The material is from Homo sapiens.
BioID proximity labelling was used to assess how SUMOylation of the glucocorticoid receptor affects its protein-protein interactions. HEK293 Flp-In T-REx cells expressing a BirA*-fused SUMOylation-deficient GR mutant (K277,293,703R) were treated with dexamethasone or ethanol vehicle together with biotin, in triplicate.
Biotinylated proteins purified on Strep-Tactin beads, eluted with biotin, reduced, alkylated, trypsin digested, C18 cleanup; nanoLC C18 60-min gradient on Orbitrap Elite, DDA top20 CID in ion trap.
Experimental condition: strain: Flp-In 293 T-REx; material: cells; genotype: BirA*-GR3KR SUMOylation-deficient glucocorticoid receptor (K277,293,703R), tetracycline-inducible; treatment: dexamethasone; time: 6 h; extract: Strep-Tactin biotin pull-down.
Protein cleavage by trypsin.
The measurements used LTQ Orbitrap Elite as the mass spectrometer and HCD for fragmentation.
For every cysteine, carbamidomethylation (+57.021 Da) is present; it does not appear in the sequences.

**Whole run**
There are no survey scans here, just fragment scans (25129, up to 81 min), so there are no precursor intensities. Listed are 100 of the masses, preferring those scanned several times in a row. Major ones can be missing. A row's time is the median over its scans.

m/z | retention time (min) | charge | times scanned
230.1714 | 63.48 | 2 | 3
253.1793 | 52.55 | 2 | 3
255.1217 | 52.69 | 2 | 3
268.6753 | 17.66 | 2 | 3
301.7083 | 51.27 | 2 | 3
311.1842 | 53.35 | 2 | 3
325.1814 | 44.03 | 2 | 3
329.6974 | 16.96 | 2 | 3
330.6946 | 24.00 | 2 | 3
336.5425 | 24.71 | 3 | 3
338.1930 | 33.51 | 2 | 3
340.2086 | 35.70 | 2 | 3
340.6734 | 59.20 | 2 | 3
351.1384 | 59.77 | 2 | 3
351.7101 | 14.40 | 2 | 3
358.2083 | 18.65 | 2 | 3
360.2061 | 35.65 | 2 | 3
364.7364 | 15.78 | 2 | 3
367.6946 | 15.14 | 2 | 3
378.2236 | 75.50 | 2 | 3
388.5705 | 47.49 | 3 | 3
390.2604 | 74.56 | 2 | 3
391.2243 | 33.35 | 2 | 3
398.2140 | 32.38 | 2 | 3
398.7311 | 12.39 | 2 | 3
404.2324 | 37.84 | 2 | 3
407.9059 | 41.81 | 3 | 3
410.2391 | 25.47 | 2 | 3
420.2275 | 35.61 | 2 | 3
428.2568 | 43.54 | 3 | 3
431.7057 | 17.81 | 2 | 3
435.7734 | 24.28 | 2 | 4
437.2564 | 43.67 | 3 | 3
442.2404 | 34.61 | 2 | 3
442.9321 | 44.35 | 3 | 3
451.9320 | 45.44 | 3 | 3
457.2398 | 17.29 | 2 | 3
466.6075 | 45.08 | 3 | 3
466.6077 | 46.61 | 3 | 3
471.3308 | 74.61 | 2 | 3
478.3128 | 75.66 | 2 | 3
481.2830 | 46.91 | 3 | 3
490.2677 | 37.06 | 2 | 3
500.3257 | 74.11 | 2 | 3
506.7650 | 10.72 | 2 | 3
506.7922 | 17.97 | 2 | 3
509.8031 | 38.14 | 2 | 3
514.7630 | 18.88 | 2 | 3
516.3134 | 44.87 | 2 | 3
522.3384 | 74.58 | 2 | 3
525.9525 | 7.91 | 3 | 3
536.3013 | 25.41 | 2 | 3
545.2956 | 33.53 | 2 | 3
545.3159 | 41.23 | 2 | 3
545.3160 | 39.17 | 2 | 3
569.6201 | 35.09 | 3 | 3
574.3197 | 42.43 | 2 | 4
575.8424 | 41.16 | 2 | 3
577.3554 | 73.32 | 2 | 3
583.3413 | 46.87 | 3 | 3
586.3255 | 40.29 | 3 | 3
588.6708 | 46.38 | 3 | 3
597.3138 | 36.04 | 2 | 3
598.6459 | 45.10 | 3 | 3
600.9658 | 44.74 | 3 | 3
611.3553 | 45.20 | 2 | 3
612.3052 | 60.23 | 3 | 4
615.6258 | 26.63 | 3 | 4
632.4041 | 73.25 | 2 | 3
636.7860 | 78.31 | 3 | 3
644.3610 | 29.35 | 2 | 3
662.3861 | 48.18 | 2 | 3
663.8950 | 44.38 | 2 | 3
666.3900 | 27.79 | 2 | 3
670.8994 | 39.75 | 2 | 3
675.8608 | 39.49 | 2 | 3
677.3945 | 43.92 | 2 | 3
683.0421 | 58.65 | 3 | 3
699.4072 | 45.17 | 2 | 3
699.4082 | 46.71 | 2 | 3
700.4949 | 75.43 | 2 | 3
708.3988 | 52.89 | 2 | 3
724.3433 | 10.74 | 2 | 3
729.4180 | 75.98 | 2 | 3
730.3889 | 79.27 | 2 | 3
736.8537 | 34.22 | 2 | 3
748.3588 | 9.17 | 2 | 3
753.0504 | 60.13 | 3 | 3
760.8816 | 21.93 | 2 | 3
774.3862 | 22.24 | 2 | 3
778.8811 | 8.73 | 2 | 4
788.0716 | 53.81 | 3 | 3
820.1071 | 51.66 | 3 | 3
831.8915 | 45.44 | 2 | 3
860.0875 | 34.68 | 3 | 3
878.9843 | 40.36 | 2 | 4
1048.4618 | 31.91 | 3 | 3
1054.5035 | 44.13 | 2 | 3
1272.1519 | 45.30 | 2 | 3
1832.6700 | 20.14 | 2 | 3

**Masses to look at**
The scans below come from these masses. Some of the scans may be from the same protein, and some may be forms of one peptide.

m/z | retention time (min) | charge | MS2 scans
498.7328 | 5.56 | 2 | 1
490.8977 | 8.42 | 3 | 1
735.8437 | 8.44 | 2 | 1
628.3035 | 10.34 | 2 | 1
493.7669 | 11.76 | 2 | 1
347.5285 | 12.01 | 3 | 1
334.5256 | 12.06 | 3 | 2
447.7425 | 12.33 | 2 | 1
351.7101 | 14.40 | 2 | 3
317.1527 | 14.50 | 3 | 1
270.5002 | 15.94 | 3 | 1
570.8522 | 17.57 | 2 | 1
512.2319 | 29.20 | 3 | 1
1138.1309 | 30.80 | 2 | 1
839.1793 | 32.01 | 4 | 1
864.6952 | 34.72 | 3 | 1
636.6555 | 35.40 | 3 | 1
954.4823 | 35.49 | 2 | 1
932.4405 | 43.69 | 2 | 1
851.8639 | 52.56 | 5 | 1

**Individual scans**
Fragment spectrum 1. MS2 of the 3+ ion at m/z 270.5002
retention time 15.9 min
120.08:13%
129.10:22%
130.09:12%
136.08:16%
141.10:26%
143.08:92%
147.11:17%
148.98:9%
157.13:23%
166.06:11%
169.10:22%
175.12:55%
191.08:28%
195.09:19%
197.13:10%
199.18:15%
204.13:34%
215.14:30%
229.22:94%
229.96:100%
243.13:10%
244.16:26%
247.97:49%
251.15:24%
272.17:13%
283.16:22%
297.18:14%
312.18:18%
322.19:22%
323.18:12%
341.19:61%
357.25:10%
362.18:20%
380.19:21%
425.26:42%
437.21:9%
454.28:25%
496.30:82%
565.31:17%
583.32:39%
Proposed peptide: LIEIHGK
Match probability: 0.99
Peak assignments: 147.11 y1; 204.13 y2; 341.19 y3; 454.28 y4; 583.32 y5; 129.10 y1-H2O; 130.09 y1-NH3; 323.18 y3-H2O; 565.31 y5-H2O; 283.16 y5-H2O^2+; 199.18 a2; 362.18 EIH-H2O internal; 380.19 EIH internal; 437.21 EIHG internal

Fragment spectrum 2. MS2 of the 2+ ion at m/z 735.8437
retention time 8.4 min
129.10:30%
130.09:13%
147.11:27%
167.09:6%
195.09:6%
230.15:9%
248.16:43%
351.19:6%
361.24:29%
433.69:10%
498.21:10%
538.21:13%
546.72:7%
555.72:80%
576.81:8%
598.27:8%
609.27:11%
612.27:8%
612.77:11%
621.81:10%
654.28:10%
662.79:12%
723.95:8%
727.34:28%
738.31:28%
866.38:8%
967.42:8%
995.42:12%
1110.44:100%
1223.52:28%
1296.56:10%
Proposed peptide: GHREEEQEDLTK
Match probability: 0.99
Peak assignments: 147.11 y1; 248.16 y2; 361.24 y3; 195.09 b2; 351.19 b3; 609.27 b5; 738.31 b6; 866.38 b7; 433.69 b7^2+; 995.42 b8; 498.21 b8^2+; 1110.44 b9; 555.72 b9^2+; 1223.52 b10; 612.27 b10^2+; 662.79 b11^2+; 129.10 y1-H2O; 130.09 y1-NH3; 230.15 y2-H2O; 546.72 b9-H2O^2+; 654.28 b11-NH3^2+; 167.09 a2; 967.42 a8; 727.34 prec-NH3^2+; 612.77 b10^2+ isotope

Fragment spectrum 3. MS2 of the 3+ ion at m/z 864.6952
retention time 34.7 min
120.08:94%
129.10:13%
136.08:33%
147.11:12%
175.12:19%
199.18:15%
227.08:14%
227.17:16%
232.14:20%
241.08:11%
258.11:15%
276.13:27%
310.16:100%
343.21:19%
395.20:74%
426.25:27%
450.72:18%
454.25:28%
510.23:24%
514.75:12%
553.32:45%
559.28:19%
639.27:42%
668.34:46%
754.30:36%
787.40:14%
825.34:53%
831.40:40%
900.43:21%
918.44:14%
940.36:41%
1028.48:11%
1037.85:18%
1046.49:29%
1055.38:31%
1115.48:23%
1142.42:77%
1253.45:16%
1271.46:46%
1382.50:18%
Proposed peptide: K(bio)VVDYSQFQESDDADEDYGR
Match probability: 0.90
Peak assignments: 175.12 y1; 232.14 y2; 395.20 y3; 510.23 y4; 639.27 y5; 754.30 y6; 825.34 y7; 940.36 y8; 1055.38 y9; 1142.42 y10; 1271.46 y11; 454.25 b2; 553.32 b3; 668.34 b4; 831.40 b5; 918.44 b6; 1046.49 b7; 1253.45 y11-H2O; 1382.50 y12-NH3; 900.43 b6-H2O; 450.72 b6-H2O^2+; 1028.48 b7-H2O; 514.75 b7-H2O^2+; 426.25 a2; 258.11 QE internal; 276.13 QF internal; 120.08 imm. F; 136.08 imm. Y

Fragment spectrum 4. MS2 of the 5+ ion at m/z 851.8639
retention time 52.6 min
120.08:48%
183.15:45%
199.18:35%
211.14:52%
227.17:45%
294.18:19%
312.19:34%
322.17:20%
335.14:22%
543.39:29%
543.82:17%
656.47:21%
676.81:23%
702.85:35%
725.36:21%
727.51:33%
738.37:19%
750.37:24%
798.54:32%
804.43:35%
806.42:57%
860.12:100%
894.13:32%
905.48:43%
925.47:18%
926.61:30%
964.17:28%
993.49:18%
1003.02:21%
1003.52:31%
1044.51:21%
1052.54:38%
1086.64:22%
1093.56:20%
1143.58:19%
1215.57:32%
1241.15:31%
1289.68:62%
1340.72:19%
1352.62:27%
Proposed peptide: ILTVTPSNQLQGLPLTPPVVVTHGVQIVHSSGELFQEYR picked at isotope +1
Match probability: 0.55
Peak assignments: 1215.57 y10; 1352.62 y11; 676.81 y11^2+; 993.49 y17^2+; 1093.56 y19^2+; 1241.15 y22^2+; 1289.68 y23^2+; 860.12 y23^3+; 227.17 b2; 199.18 a2; 294.18 PPV internal; 312.19 PLT internal; 120.08 imm. F

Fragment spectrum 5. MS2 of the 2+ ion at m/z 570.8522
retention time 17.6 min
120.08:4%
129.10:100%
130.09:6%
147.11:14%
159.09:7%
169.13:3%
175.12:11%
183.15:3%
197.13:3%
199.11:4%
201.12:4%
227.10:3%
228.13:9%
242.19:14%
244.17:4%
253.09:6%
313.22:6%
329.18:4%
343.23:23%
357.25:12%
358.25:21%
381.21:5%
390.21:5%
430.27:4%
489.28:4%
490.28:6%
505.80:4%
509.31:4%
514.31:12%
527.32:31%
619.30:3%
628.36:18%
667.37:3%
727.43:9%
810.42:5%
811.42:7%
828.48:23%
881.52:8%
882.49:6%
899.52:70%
Proposed peptide: LKATVTPSPVK
Match probability: 0.99
Peak assignments: 147.11 y1; 343.23 y3; 430.27 y4; 527.32 y5; 628.36 y6; 727.43 y7; 828.48 y8; 899.52 y9; 514.31 y10^2+; 242.19 b2; 313.22 b3; 129.10 y1-H2O; 130.09 y1-NH3; 509.31 y5-H2O; 882.49 y9-NH3; 169.13 PV-CO internal; 197.13 PV internal; 199.11 TP internal; 201.12 TV internal; 381.21 PSPV internal

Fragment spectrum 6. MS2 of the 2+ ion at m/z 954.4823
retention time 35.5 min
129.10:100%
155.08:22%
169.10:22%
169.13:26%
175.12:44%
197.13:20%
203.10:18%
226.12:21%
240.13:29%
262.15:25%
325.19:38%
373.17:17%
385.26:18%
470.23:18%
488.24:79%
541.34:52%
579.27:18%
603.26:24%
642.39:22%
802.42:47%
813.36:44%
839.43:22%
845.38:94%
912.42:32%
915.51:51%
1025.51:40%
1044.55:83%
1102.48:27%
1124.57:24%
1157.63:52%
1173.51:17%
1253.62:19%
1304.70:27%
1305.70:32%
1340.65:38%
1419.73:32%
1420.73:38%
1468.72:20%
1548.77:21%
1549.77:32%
Proposed peptide: ATAPVQSEVLVMQSEYR
Match probability: 0.99
Peak assignments: 175.12 y1; 813.36 y6; 912.42 y7; 1025.51 y8; 1124.57 y9; 1253.62 y10; 1340.65 y11; 1468.72 y12; 1549.77 y13-H2O; 155.08 b2-H2O; 226.12 b3-H2O; 325.19 PVQ internal

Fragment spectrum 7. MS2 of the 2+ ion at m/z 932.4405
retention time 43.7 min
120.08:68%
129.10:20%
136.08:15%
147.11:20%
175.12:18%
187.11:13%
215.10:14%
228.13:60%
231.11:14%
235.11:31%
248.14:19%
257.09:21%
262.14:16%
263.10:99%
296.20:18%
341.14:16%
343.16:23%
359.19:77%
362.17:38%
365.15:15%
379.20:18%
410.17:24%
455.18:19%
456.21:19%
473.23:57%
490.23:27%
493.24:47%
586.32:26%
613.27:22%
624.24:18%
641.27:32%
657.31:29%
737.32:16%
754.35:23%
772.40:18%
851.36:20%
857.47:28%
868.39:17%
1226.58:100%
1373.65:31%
Proposed peptide: not identified
Part of the spectrum fits: FDVQFPENNWINPDK, charge 2, m/z 931.94; its peaks: 147.11 y1; 262.14 y2; 263.10 b2; 359.19 y3; 362.17 b3; 473.23 y4; 490.23 b4; 586.32 y5; 772.40 y6; 1226.58 y10; 1373.65 y11

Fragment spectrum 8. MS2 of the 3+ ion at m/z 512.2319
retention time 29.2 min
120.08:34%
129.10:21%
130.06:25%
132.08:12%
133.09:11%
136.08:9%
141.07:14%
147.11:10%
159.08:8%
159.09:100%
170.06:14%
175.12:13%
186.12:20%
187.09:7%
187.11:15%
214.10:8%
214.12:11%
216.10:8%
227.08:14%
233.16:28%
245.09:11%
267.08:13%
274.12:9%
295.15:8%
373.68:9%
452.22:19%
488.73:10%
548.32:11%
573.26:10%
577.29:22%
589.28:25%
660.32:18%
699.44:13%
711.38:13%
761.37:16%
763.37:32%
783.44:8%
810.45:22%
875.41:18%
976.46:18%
Proposed peptide: ADWWTNTAHYNR
Match probability: 0.99
Peak assignments: 175.12 y1; 452.22 y3; 589.28 y4; 295.15 y4^2+; 660.32 y5; 761.37 y6; 875.41 y7; 976.46 y8; 488.73 y8^2+; 573.26 y9-NH3^2+; 159.08 a2; 136.08 imm. Y; 159.09 imm. W

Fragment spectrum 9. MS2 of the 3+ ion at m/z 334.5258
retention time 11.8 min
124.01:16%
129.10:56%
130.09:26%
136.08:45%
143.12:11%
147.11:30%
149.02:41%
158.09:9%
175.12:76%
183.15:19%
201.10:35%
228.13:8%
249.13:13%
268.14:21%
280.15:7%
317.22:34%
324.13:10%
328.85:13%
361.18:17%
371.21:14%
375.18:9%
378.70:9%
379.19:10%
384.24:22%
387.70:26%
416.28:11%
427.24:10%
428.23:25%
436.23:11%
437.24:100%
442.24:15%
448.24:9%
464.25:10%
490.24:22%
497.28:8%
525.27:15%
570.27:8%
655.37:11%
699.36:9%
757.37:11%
Proposed peptide: KEPSDKAVK
Match probability: 0.95
Peak assignments: 147.11 y1; 317.22 y3; 437.24 y8^2+; 442.24 b4; 378.70 b7^2+; 428.23 b8^2+; 129.10 y1-H2O; 130.09 y1-NH3; 328.85 prec-NH3^3+

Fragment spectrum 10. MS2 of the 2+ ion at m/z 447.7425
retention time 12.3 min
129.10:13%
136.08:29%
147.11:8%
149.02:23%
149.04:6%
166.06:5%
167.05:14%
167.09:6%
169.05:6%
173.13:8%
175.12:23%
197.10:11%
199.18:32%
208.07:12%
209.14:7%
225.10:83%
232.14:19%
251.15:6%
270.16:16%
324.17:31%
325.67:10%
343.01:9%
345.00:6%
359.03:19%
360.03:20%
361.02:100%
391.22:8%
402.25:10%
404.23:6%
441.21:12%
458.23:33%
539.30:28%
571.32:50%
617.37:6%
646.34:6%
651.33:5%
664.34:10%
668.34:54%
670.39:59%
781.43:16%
Proposed peptide: SHVLPEGR
Match probability: 0.99
Peak assignments: 175.12 y1; 232.14 y2; 458.23 y4; 571.32 y5; 670.39 y6; 404.23 y7^2+; 225.10 b2; 324.17 b3; 441.21 y4-NH3; 197.10 a2

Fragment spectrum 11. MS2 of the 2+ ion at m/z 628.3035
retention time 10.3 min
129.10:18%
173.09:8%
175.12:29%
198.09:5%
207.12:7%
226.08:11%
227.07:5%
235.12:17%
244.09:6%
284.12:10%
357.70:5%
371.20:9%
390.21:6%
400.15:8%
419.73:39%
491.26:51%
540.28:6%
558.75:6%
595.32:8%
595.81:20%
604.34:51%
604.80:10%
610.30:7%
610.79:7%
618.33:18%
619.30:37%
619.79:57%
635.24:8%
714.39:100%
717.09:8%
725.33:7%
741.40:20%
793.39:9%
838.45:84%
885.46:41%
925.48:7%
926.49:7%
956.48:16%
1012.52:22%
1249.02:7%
Proposed peptide: QDSSPHLTSQR
Match probability: 0.99
Peak assignments: 175.12 y1; 390.21 y3; 491.26 y4; 604.34 y5; 741.40 y6; 371.20 y6^2+; 838.45 y7; 419.73 y7^2+; 925.48 y8; 1012.52 y9; 244.09 b2; 226.08 b2-H2O; 227.07 b2-NH3; 400.15 b4-H2O; 635.24 b6-NH3; 619.30 prec-H2O^2+; 619.79 prec-NH3^2+; 207.12 PH-CO internal; 235.12 PH internal; 926.49 y8 isotope

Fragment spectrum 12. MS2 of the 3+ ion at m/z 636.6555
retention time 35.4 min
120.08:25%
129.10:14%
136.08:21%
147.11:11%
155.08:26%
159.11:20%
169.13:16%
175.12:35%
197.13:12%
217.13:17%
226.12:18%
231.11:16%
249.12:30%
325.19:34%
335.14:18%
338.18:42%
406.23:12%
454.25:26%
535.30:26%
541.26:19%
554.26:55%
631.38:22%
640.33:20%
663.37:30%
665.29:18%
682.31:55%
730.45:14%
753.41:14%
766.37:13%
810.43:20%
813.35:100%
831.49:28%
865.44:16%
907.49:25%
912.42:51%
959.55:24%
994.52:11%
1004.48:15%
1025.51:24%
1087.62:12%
The same neutral mass as scan 6, in a different charge state and at about the same time. Recurring here: that scan's y1, y6, y7 and y8.
Proposed peptide: ATAPVQSEVLVMQSEYR
Match probability: 0.90
Peak assignments: 175.12 y1; 338.18 y2; 554.26 y4; 682.31 y5; 813.35 y6; 912.42 y7; 1025.51 y8; 665.29 y5-NH3; 155.08 b2-H2O; 226.12 b3-H2O; 766.37 b8-H2O; 865.44 b9-H2O; 169.13 PV-CO internal; 197.13 PV internal; 231.11 VM internal; 325.19 PVQ internal; 541.26 PVQSE internal; 640.33 PVQSEV internal; 136.08 imm. Y

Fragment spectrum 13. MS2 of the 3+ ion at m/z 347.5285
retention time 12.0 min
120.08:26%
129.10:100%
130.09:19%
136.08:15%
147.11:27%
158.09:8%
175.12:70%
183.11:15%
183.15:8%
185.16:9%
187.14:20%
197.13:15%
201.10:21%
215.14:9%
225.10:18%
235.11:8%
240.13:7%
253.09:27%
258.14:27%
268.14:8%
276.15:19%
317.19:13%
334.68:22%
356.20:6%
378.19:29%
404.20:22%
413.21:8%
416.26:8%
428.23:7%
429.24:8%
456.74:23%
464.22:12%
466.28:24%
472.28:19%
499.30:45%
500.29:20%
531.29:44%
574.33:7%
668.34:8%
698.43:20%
Proposed peptide: KMIHENLR
Match probability: 0.90
Peak assignments: 175.12 y1; 531.29 y4; 668.34 y5; 334.68 y5^2+; 456.74 y7^2+; 158.09 y1-NH3; 356.20 b3-NH3

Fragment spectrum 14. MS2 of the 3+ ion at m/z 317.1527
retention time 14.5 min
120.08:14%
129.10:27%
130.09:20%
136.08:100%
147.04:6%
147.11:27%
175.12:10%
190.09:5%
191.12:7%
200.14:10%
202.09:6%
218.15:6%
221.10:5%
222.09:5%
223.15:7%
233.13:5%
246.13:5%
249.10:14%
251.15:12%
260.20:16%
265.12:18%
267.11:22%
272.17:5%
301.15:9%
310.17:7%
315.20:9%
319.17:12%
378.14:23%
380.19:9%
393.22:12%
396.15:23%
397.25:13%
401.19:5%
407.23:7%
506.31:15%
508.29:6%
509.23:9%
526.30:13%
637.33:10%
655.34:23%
Proposed peptide: MYEEHLK
Match probability: 0.99
Peak assignments: 147.11 y1; 260.20 y2; 397.25 y3; 526.30 y4; 655.34 y5; 129.10 y1-H2O; 130.09 y1-NH3; 508.29 y4-H2O; 637.33 y5-H2O; 319.17 y5-H2O^2+; 401.19 y6-NH3^2+; 223.15 HL-CO internal; 249.10 EH-H2O internal; 251.15 HL internal; 267.11 EH internal; 378.14 EEH-H2O internal; 380.19 EHL internal; 396.15 EEH internal; 509.23 EEHL internal; 136.08 imm. Y

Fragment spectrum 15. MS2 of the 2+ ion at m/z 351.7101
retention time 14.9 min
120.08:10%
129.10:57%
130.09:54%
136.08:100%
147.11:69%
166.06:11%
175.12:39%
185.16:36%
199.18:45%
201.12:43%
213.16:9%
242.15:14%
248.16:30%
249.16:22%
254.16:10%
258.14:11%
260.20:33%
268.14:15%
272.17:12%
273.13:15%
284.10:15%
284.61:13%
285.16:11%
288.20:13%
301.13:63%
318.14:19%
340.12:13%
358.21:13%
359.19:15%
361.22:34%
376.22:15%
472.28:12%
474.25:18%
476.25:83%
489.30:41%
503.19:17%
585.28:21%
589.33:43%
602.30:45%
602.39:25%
Proposed peptide: unidentified

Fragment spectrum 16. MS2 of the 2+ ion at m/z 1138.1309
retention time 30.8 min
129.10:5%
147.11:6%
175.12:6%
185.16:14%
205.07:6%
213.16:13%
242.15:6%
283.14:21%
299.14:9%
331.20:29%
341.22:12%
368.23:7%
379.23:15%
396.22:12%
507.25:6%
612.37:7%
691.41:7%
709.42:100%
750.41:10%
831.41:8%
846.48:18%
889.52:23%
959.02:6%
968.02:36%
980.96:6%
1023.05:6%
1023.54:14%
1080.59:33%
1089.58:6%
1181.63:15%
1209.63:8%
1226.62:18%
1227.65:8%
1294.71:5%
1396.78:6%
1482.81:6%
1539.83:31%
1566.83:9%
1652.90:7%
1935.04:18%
Proposed peptide: VLQPANLGSTLTPHHPPALPSK
Match probability: 0.99
Peak assignments: 147.11 y1; 331.20 y3; 612.37 y6; 709.42 y7; 846.48 y8; 1080.59 y10; 1181.63 y11; 1294.71 y12; 1482.81 y14; 1539.83 y15; 1652.90 y16; 1935.04 y19; 968.02 y19^2+; 213.16 b2; 341.22 b3; 1566.83 b15; 129.10 y1-H2O; 691.41 y7-H2O; 959.02 y19-H2O^2+; 1023.05 y20-H2O^2+; 1023.54 y20-NH3^2+; 185.16 a2; 242.15 LQ internal; 283.14 PAN internal; 379.23 PPAL internal; 396.22 PANL internal

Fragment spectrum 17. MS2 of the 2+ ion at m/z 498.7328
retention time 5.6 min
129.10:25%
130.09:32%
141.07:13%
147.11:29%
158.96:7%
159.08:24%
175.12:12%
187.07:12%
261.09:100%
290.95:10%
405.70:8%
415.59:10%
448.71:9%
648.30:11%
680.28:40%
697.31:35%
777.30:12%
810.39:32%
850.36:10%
Proposed peptide: none found

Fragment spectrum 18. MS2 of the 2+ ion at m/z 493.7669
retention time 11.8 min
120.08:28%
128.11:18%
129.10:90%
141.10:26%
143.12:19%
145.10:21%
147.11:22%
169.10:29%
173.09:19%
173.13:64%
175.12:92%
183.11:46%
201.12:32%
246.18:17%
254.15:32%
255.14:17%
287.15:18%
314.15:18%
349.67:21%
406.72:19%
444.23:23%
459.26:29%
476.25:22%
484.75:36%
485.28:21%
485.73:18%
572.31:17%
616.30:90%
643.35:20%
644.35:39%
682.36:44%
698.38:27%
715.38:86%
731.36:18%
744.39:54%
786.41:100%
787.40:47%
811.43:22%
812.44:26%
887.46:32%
Proposed peptide: VTAVSEQPR
Match probability: 0.99
Peak assignments: 175.12 y1; 616.30 y5; 715.38 y6; 786.41 y7; 887.46 y8; 201.12 b2; 255.14 y2-NH3; 183.11 b2-H2O; 254.15 b3-H2O; 173.13 a2; 145.10 TA-CO internal; 173.09 TA internal

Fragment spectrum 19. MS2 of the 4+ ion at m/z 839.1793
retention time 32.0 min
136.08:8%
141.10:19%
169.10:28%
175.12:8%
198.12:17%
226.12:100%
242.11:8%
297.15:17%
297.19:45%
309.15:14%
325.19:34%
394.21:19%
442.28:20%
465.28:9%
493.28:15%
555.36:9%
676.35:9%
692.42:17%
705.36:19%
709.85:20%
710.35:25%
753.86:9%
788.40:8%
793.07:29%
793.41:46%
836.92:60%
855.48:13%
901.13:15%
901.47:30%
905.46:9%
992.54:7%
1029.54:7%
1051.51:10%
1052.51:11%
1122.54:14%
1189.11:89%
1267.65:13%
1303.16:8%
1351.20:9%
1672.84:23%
Proposed peptide: ASTPQPAPAGVPALASQHPPEEEVHYHLPVAR
Match probability: 0.90
Peak assignments: 175.12 y1; 442.28 y4; 555.36 y5; 692.42 y6; 855.48 y7; 992.54 y8; 788.40 y13^2+; 1672.84 y14; 836.92 y14^2+; 905.46 y15^2+; 1189.11 y21^2+; 793.07 y21^3+; 1351.20 y25^2+; 901.13 y25^3+; 242.11 b3-H2O; 226.12 PAG internal; 297.15 QPA internal; 325.19 PAGV internal; 394.21 PQPA internal; 493.28 PAPAGV internal; 136.08 imm. Y; 793.41 y21^3+ isotope; 901.47 y25^3+ isotope

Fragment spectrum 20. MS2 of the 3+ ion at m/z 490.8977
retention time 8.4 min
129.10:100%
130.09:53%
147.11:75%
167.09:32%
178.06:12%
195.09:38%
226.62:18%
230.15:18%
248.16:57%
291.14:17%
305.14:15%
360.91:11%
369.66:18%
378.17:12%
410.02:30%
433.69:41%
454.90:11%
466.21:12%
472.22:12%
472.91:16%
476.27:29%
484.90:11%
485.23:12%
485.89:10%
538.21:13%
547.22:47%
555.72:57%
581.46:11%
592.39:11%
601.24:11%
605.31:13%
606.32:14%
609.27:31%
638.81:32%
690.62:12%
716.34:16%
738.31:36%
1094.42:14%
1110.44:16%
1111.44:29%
The same neutral mass as scan 2, at another charge and at about the same time. The peaks in common include that scan's b2, b5, b6, b7^2+, b9, b9^2+, y1 and y2.
Proposed peptide: GHREEEQEDLTK
Match probability: 0.99
Peak assignments: 147.11 y1; 248.16 y2; 476.27 y4; 605.31 y5; 638.81 y10^2+; 195.09 b2; 609.27 b5; 305.14 b5^2+; 738.31 b6; 369.66 b6^2+; 433.69 b7^2+; 1110.44 b9; 555.72 b9^2+; 129.10 y1-H2O; 130.09 y1-NH3; 230.15 y2-H2O; 716.34 y6-NH3; 547.22 b9-NH3^2+; 167.09 a2; 484.90 prec-H2O^3+; 485.23 prec-NH3^3+

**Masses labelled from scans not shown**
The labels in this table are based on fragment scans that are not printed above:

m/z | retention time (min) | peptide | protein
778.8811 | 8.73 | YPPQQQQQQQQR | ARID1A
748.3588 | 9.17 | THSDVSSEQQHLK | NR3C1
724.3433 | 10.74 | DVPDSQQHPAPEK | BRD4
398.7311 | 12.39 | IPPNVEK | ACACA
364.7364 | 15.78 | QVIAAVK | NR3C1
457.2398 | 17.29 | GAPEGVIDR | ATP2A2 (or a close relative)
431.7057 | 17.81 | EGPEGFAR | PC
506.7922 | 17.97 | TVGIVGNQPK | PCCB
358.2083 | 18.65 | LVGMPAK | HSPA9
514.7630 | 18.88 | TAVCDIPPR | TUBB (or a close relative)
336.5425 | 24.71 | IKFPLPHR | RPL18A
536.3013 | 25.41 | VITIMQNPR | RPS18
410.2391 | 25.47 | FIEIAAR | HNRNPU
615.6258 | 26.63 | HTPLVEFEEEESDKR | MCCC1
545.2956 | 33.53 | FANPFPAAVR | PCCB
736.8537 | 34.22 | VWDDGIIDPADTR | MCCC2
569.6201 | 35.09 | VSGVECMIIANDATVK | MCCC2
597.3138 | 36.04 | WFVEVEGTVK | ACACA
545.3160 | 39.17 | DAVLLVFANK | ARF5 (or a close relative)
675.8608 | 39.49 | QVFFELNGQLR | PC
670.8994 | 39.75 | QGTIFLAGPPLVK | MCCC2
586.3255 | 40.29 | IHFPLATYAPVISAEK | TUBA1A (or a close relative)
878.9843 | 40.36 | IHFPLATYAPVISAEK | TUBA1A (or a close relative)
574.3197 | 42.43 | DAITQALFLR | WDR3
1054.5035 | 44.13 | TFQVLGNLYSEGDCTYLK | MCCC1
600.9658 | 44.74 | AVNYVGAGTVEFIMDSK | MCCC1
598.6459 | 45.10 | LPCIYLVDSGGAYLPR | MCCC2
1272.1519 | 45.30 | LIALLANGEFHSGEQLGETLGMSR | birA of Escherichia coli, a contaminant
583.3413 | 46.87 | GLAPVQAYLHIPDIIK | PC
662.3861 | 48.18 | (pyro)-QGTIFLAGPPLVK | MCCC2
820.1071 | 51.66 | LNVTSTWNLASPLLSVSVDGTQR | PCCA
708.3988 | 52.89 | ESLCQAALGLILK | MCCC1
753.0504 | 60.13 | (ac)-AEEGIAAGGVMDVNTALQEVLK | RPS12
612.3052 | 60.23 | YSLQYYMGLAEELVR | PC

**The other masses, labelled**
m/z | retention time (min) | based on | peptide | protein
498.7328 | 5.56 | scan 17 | unassigned | -
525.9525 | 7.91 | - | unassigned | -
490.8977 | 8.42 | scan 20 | GHREEEQEDLTK | SMARCC2
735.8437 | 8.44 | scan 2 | GHREEEQEDLTK | SMARCC2
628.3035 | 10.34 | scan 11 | QDSSPHLTSQR | SPEN
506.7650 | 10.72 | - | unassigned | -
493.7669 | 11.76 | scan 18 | VTAVSEQPR | SPEN
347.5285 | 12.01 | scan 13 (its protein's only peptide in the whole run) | KMIHENLR | NEPRO (rests on one peptide)
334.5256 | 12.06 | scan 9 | KEPSDKAVK | MATR3
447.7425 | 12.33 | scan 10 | SHVLPEGR | IRF2BP1
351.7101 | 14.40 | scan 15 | unassigned | -
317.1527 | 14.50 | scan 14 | MYEEHLK | ERH
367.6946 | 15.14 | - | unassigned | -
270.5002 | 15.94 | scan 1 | LIEIHGK | NOMO1 (or a close relative)
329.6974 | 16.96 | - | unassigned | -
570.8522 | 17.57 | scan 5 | LKATVTPSPVK | NUCKS1
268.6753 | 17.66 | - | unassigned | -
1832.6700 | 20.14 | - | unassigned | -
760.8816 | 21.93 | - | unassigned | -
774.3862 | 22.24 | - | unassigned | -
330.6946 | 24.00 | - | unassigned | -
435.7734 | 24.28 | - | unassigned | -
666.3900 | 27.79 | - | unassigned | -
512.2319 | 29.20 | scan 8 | ADWWTNTAHYNR | PRPF8
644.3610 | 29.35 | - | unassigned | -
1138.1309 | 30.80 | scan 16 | VLQPANLGSTLTPHHPPALPSK | SPEN
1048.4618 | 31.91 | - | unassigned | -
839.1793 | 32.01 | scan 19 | ASTPQPAPAGVPALASQHPPEEEVHYHLPVAR | SPEN
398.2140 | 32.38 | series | likely an ethoxylated polymer, in a series with steps of C2H4O | -
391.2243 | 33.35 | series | likely an ethoxylated polymer, in a series with steps of C2H4O | -
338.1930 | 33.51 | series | likely an ethoxylated polymer, in a series with steps of C2H4O | -
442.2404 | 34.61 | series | likely an ethoxylated polymer, in a series with steps of C2H4O | -
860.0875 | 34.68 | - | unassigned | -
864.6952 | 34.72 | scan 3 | K(bio)VVDYSQFQESDDADEDYGR | NUCKS1
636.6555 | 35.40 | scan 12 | ATAPVQSEVLVMQSEYR | SPEN
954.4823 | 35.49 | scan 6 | ATAPVQSEVLVMQSEYR | SPEN
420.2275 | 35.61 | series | likely an ethoxylated polymer, in a series with steps of C2H4O | -
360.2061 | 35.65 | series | likely an ethoxylated polymer, in a series with steps of C2H4O | -
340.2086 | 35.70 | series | likely an ethoxylated polymer, in a series with steps of C2H4O | -
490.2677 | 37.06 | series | likely an ethoxylated polymer, in a series with steps of C2H4O | -
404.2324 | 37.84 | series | likely an ethoxylated polymer, in a series with steps of C2H4O | -
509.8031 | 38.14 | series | likely an ethoxylated polymer, in a series with steps of C2H4O | -
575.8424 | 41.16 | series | likely an ethoxylated polymer, in a series with steps of C2H4O | -
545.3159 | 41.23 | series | likely an ethoxylated polymer, in a series with steps of C2H4O | -
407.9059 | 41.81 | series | likely an ethoxylated polymer, in a series with steps of C2H4O | -
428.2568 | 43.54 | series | likely an ethoxylated polymer, in a series with steps of C2H4O | -
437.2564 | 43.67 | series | likely an ethoxylated polymer, in a series with steps of C2H4O | -
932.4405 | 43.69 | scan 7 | unassigned | -
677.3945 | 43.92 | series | likely an ethoxylated polymer, in a series with steps of C2H4O | -
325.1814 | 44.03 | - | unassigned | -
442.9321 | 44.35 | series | likely an ethoxylated polymer, in a series with steps of C2H4O | -
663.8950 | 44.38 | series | likely an ethoxylated polymer, in a series with steps of C2H4O | -
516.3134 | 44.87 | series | likely an ethoxylated polymer, in a series with steps of C2H4O | -
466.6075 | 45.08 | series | likely an ethoxylated polymer, in a series with steps of C2H4O | -
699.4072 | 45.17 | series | likely an ethoxylated polymer, in a series with steps of C2H4O | -
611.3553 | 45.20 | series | likely an ethoxylated polymer, in a series with steps of C2H4O | -
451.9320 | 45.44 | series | likely an ethoxylated polymer, in a series with steps of C2H4O | -
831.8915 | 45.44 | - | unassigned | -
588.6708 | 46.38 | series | likely an ethoxylated polymer, in a series with steps of C2H4O | -
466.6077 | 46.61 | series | likely an ethoxylated polymer, in a series with steps of C2H4O | -
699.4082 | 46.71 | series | likely an ethoxylated polymer, in a series with steps of C2H4O | -
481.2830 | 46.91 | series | likely an ethoxylated polymer, in a series with steps of C2H4O | -
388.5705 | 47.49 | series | likely an ethoxylated polymer, in a series with steps of C2H4O | -
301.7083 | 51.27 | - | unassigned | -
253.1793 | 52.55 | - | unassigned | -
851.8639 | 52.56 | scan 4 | ILTVTPSNQLQGLPLTPPVVVTHGVQIVHSSGELFQEYR picked at isotope +1 (uncertain) | SPEN, if the peptide is right
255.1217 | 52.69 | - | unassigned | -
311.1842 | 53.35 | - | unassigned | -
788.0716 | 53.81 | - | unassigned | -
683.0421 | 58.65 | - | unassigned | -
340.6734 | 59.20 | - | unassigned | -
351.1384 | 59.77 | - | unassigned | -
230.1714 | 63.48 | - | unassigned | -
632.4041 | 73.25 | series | likely an ethoxylated polymer, in a series with steps of C2H4O | -
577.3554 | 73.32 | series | likely an ethoxylated polymer, in a series with steps of C2H4O | -
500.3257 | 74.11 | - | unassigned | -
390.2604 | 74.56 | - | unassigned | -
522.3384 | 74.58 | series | likely an ethoxylated polymer, in a series with steps of C2H4O | -
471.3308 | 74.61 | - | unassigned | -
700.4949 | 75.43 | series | likely an ethoxylated polymer, in a series with steps of C2H4O | -
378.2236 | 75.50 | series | likely an ethoxylated polymer, in a series with steps of C2H4O | -
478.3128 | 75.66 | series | likely an ethoxylated polymer, in a series with steps of C2H4O | -
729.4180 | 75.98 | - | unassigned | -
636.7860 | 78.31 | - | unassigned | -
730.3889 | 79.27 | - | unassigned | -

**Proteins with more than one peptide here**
- Scans 3 and 5: 2 peptides of Nuclear ubiquitous casein and cyclin-dependent kinase substrate 1 (NUCKS1, Q9H1E3). These scans cover residues 9-28 and 174-184 of its 243 residues.
- Scans 6, 11, 12, 16, 18 and 19: 5 peptides of Msx2-interacting protein (SPEN, Q96T58). These scans cover residues 2972-2993, 3137-3185, 3203-3211 and 3484-3494 of its 3664 residues. Scan 4 may belong here too.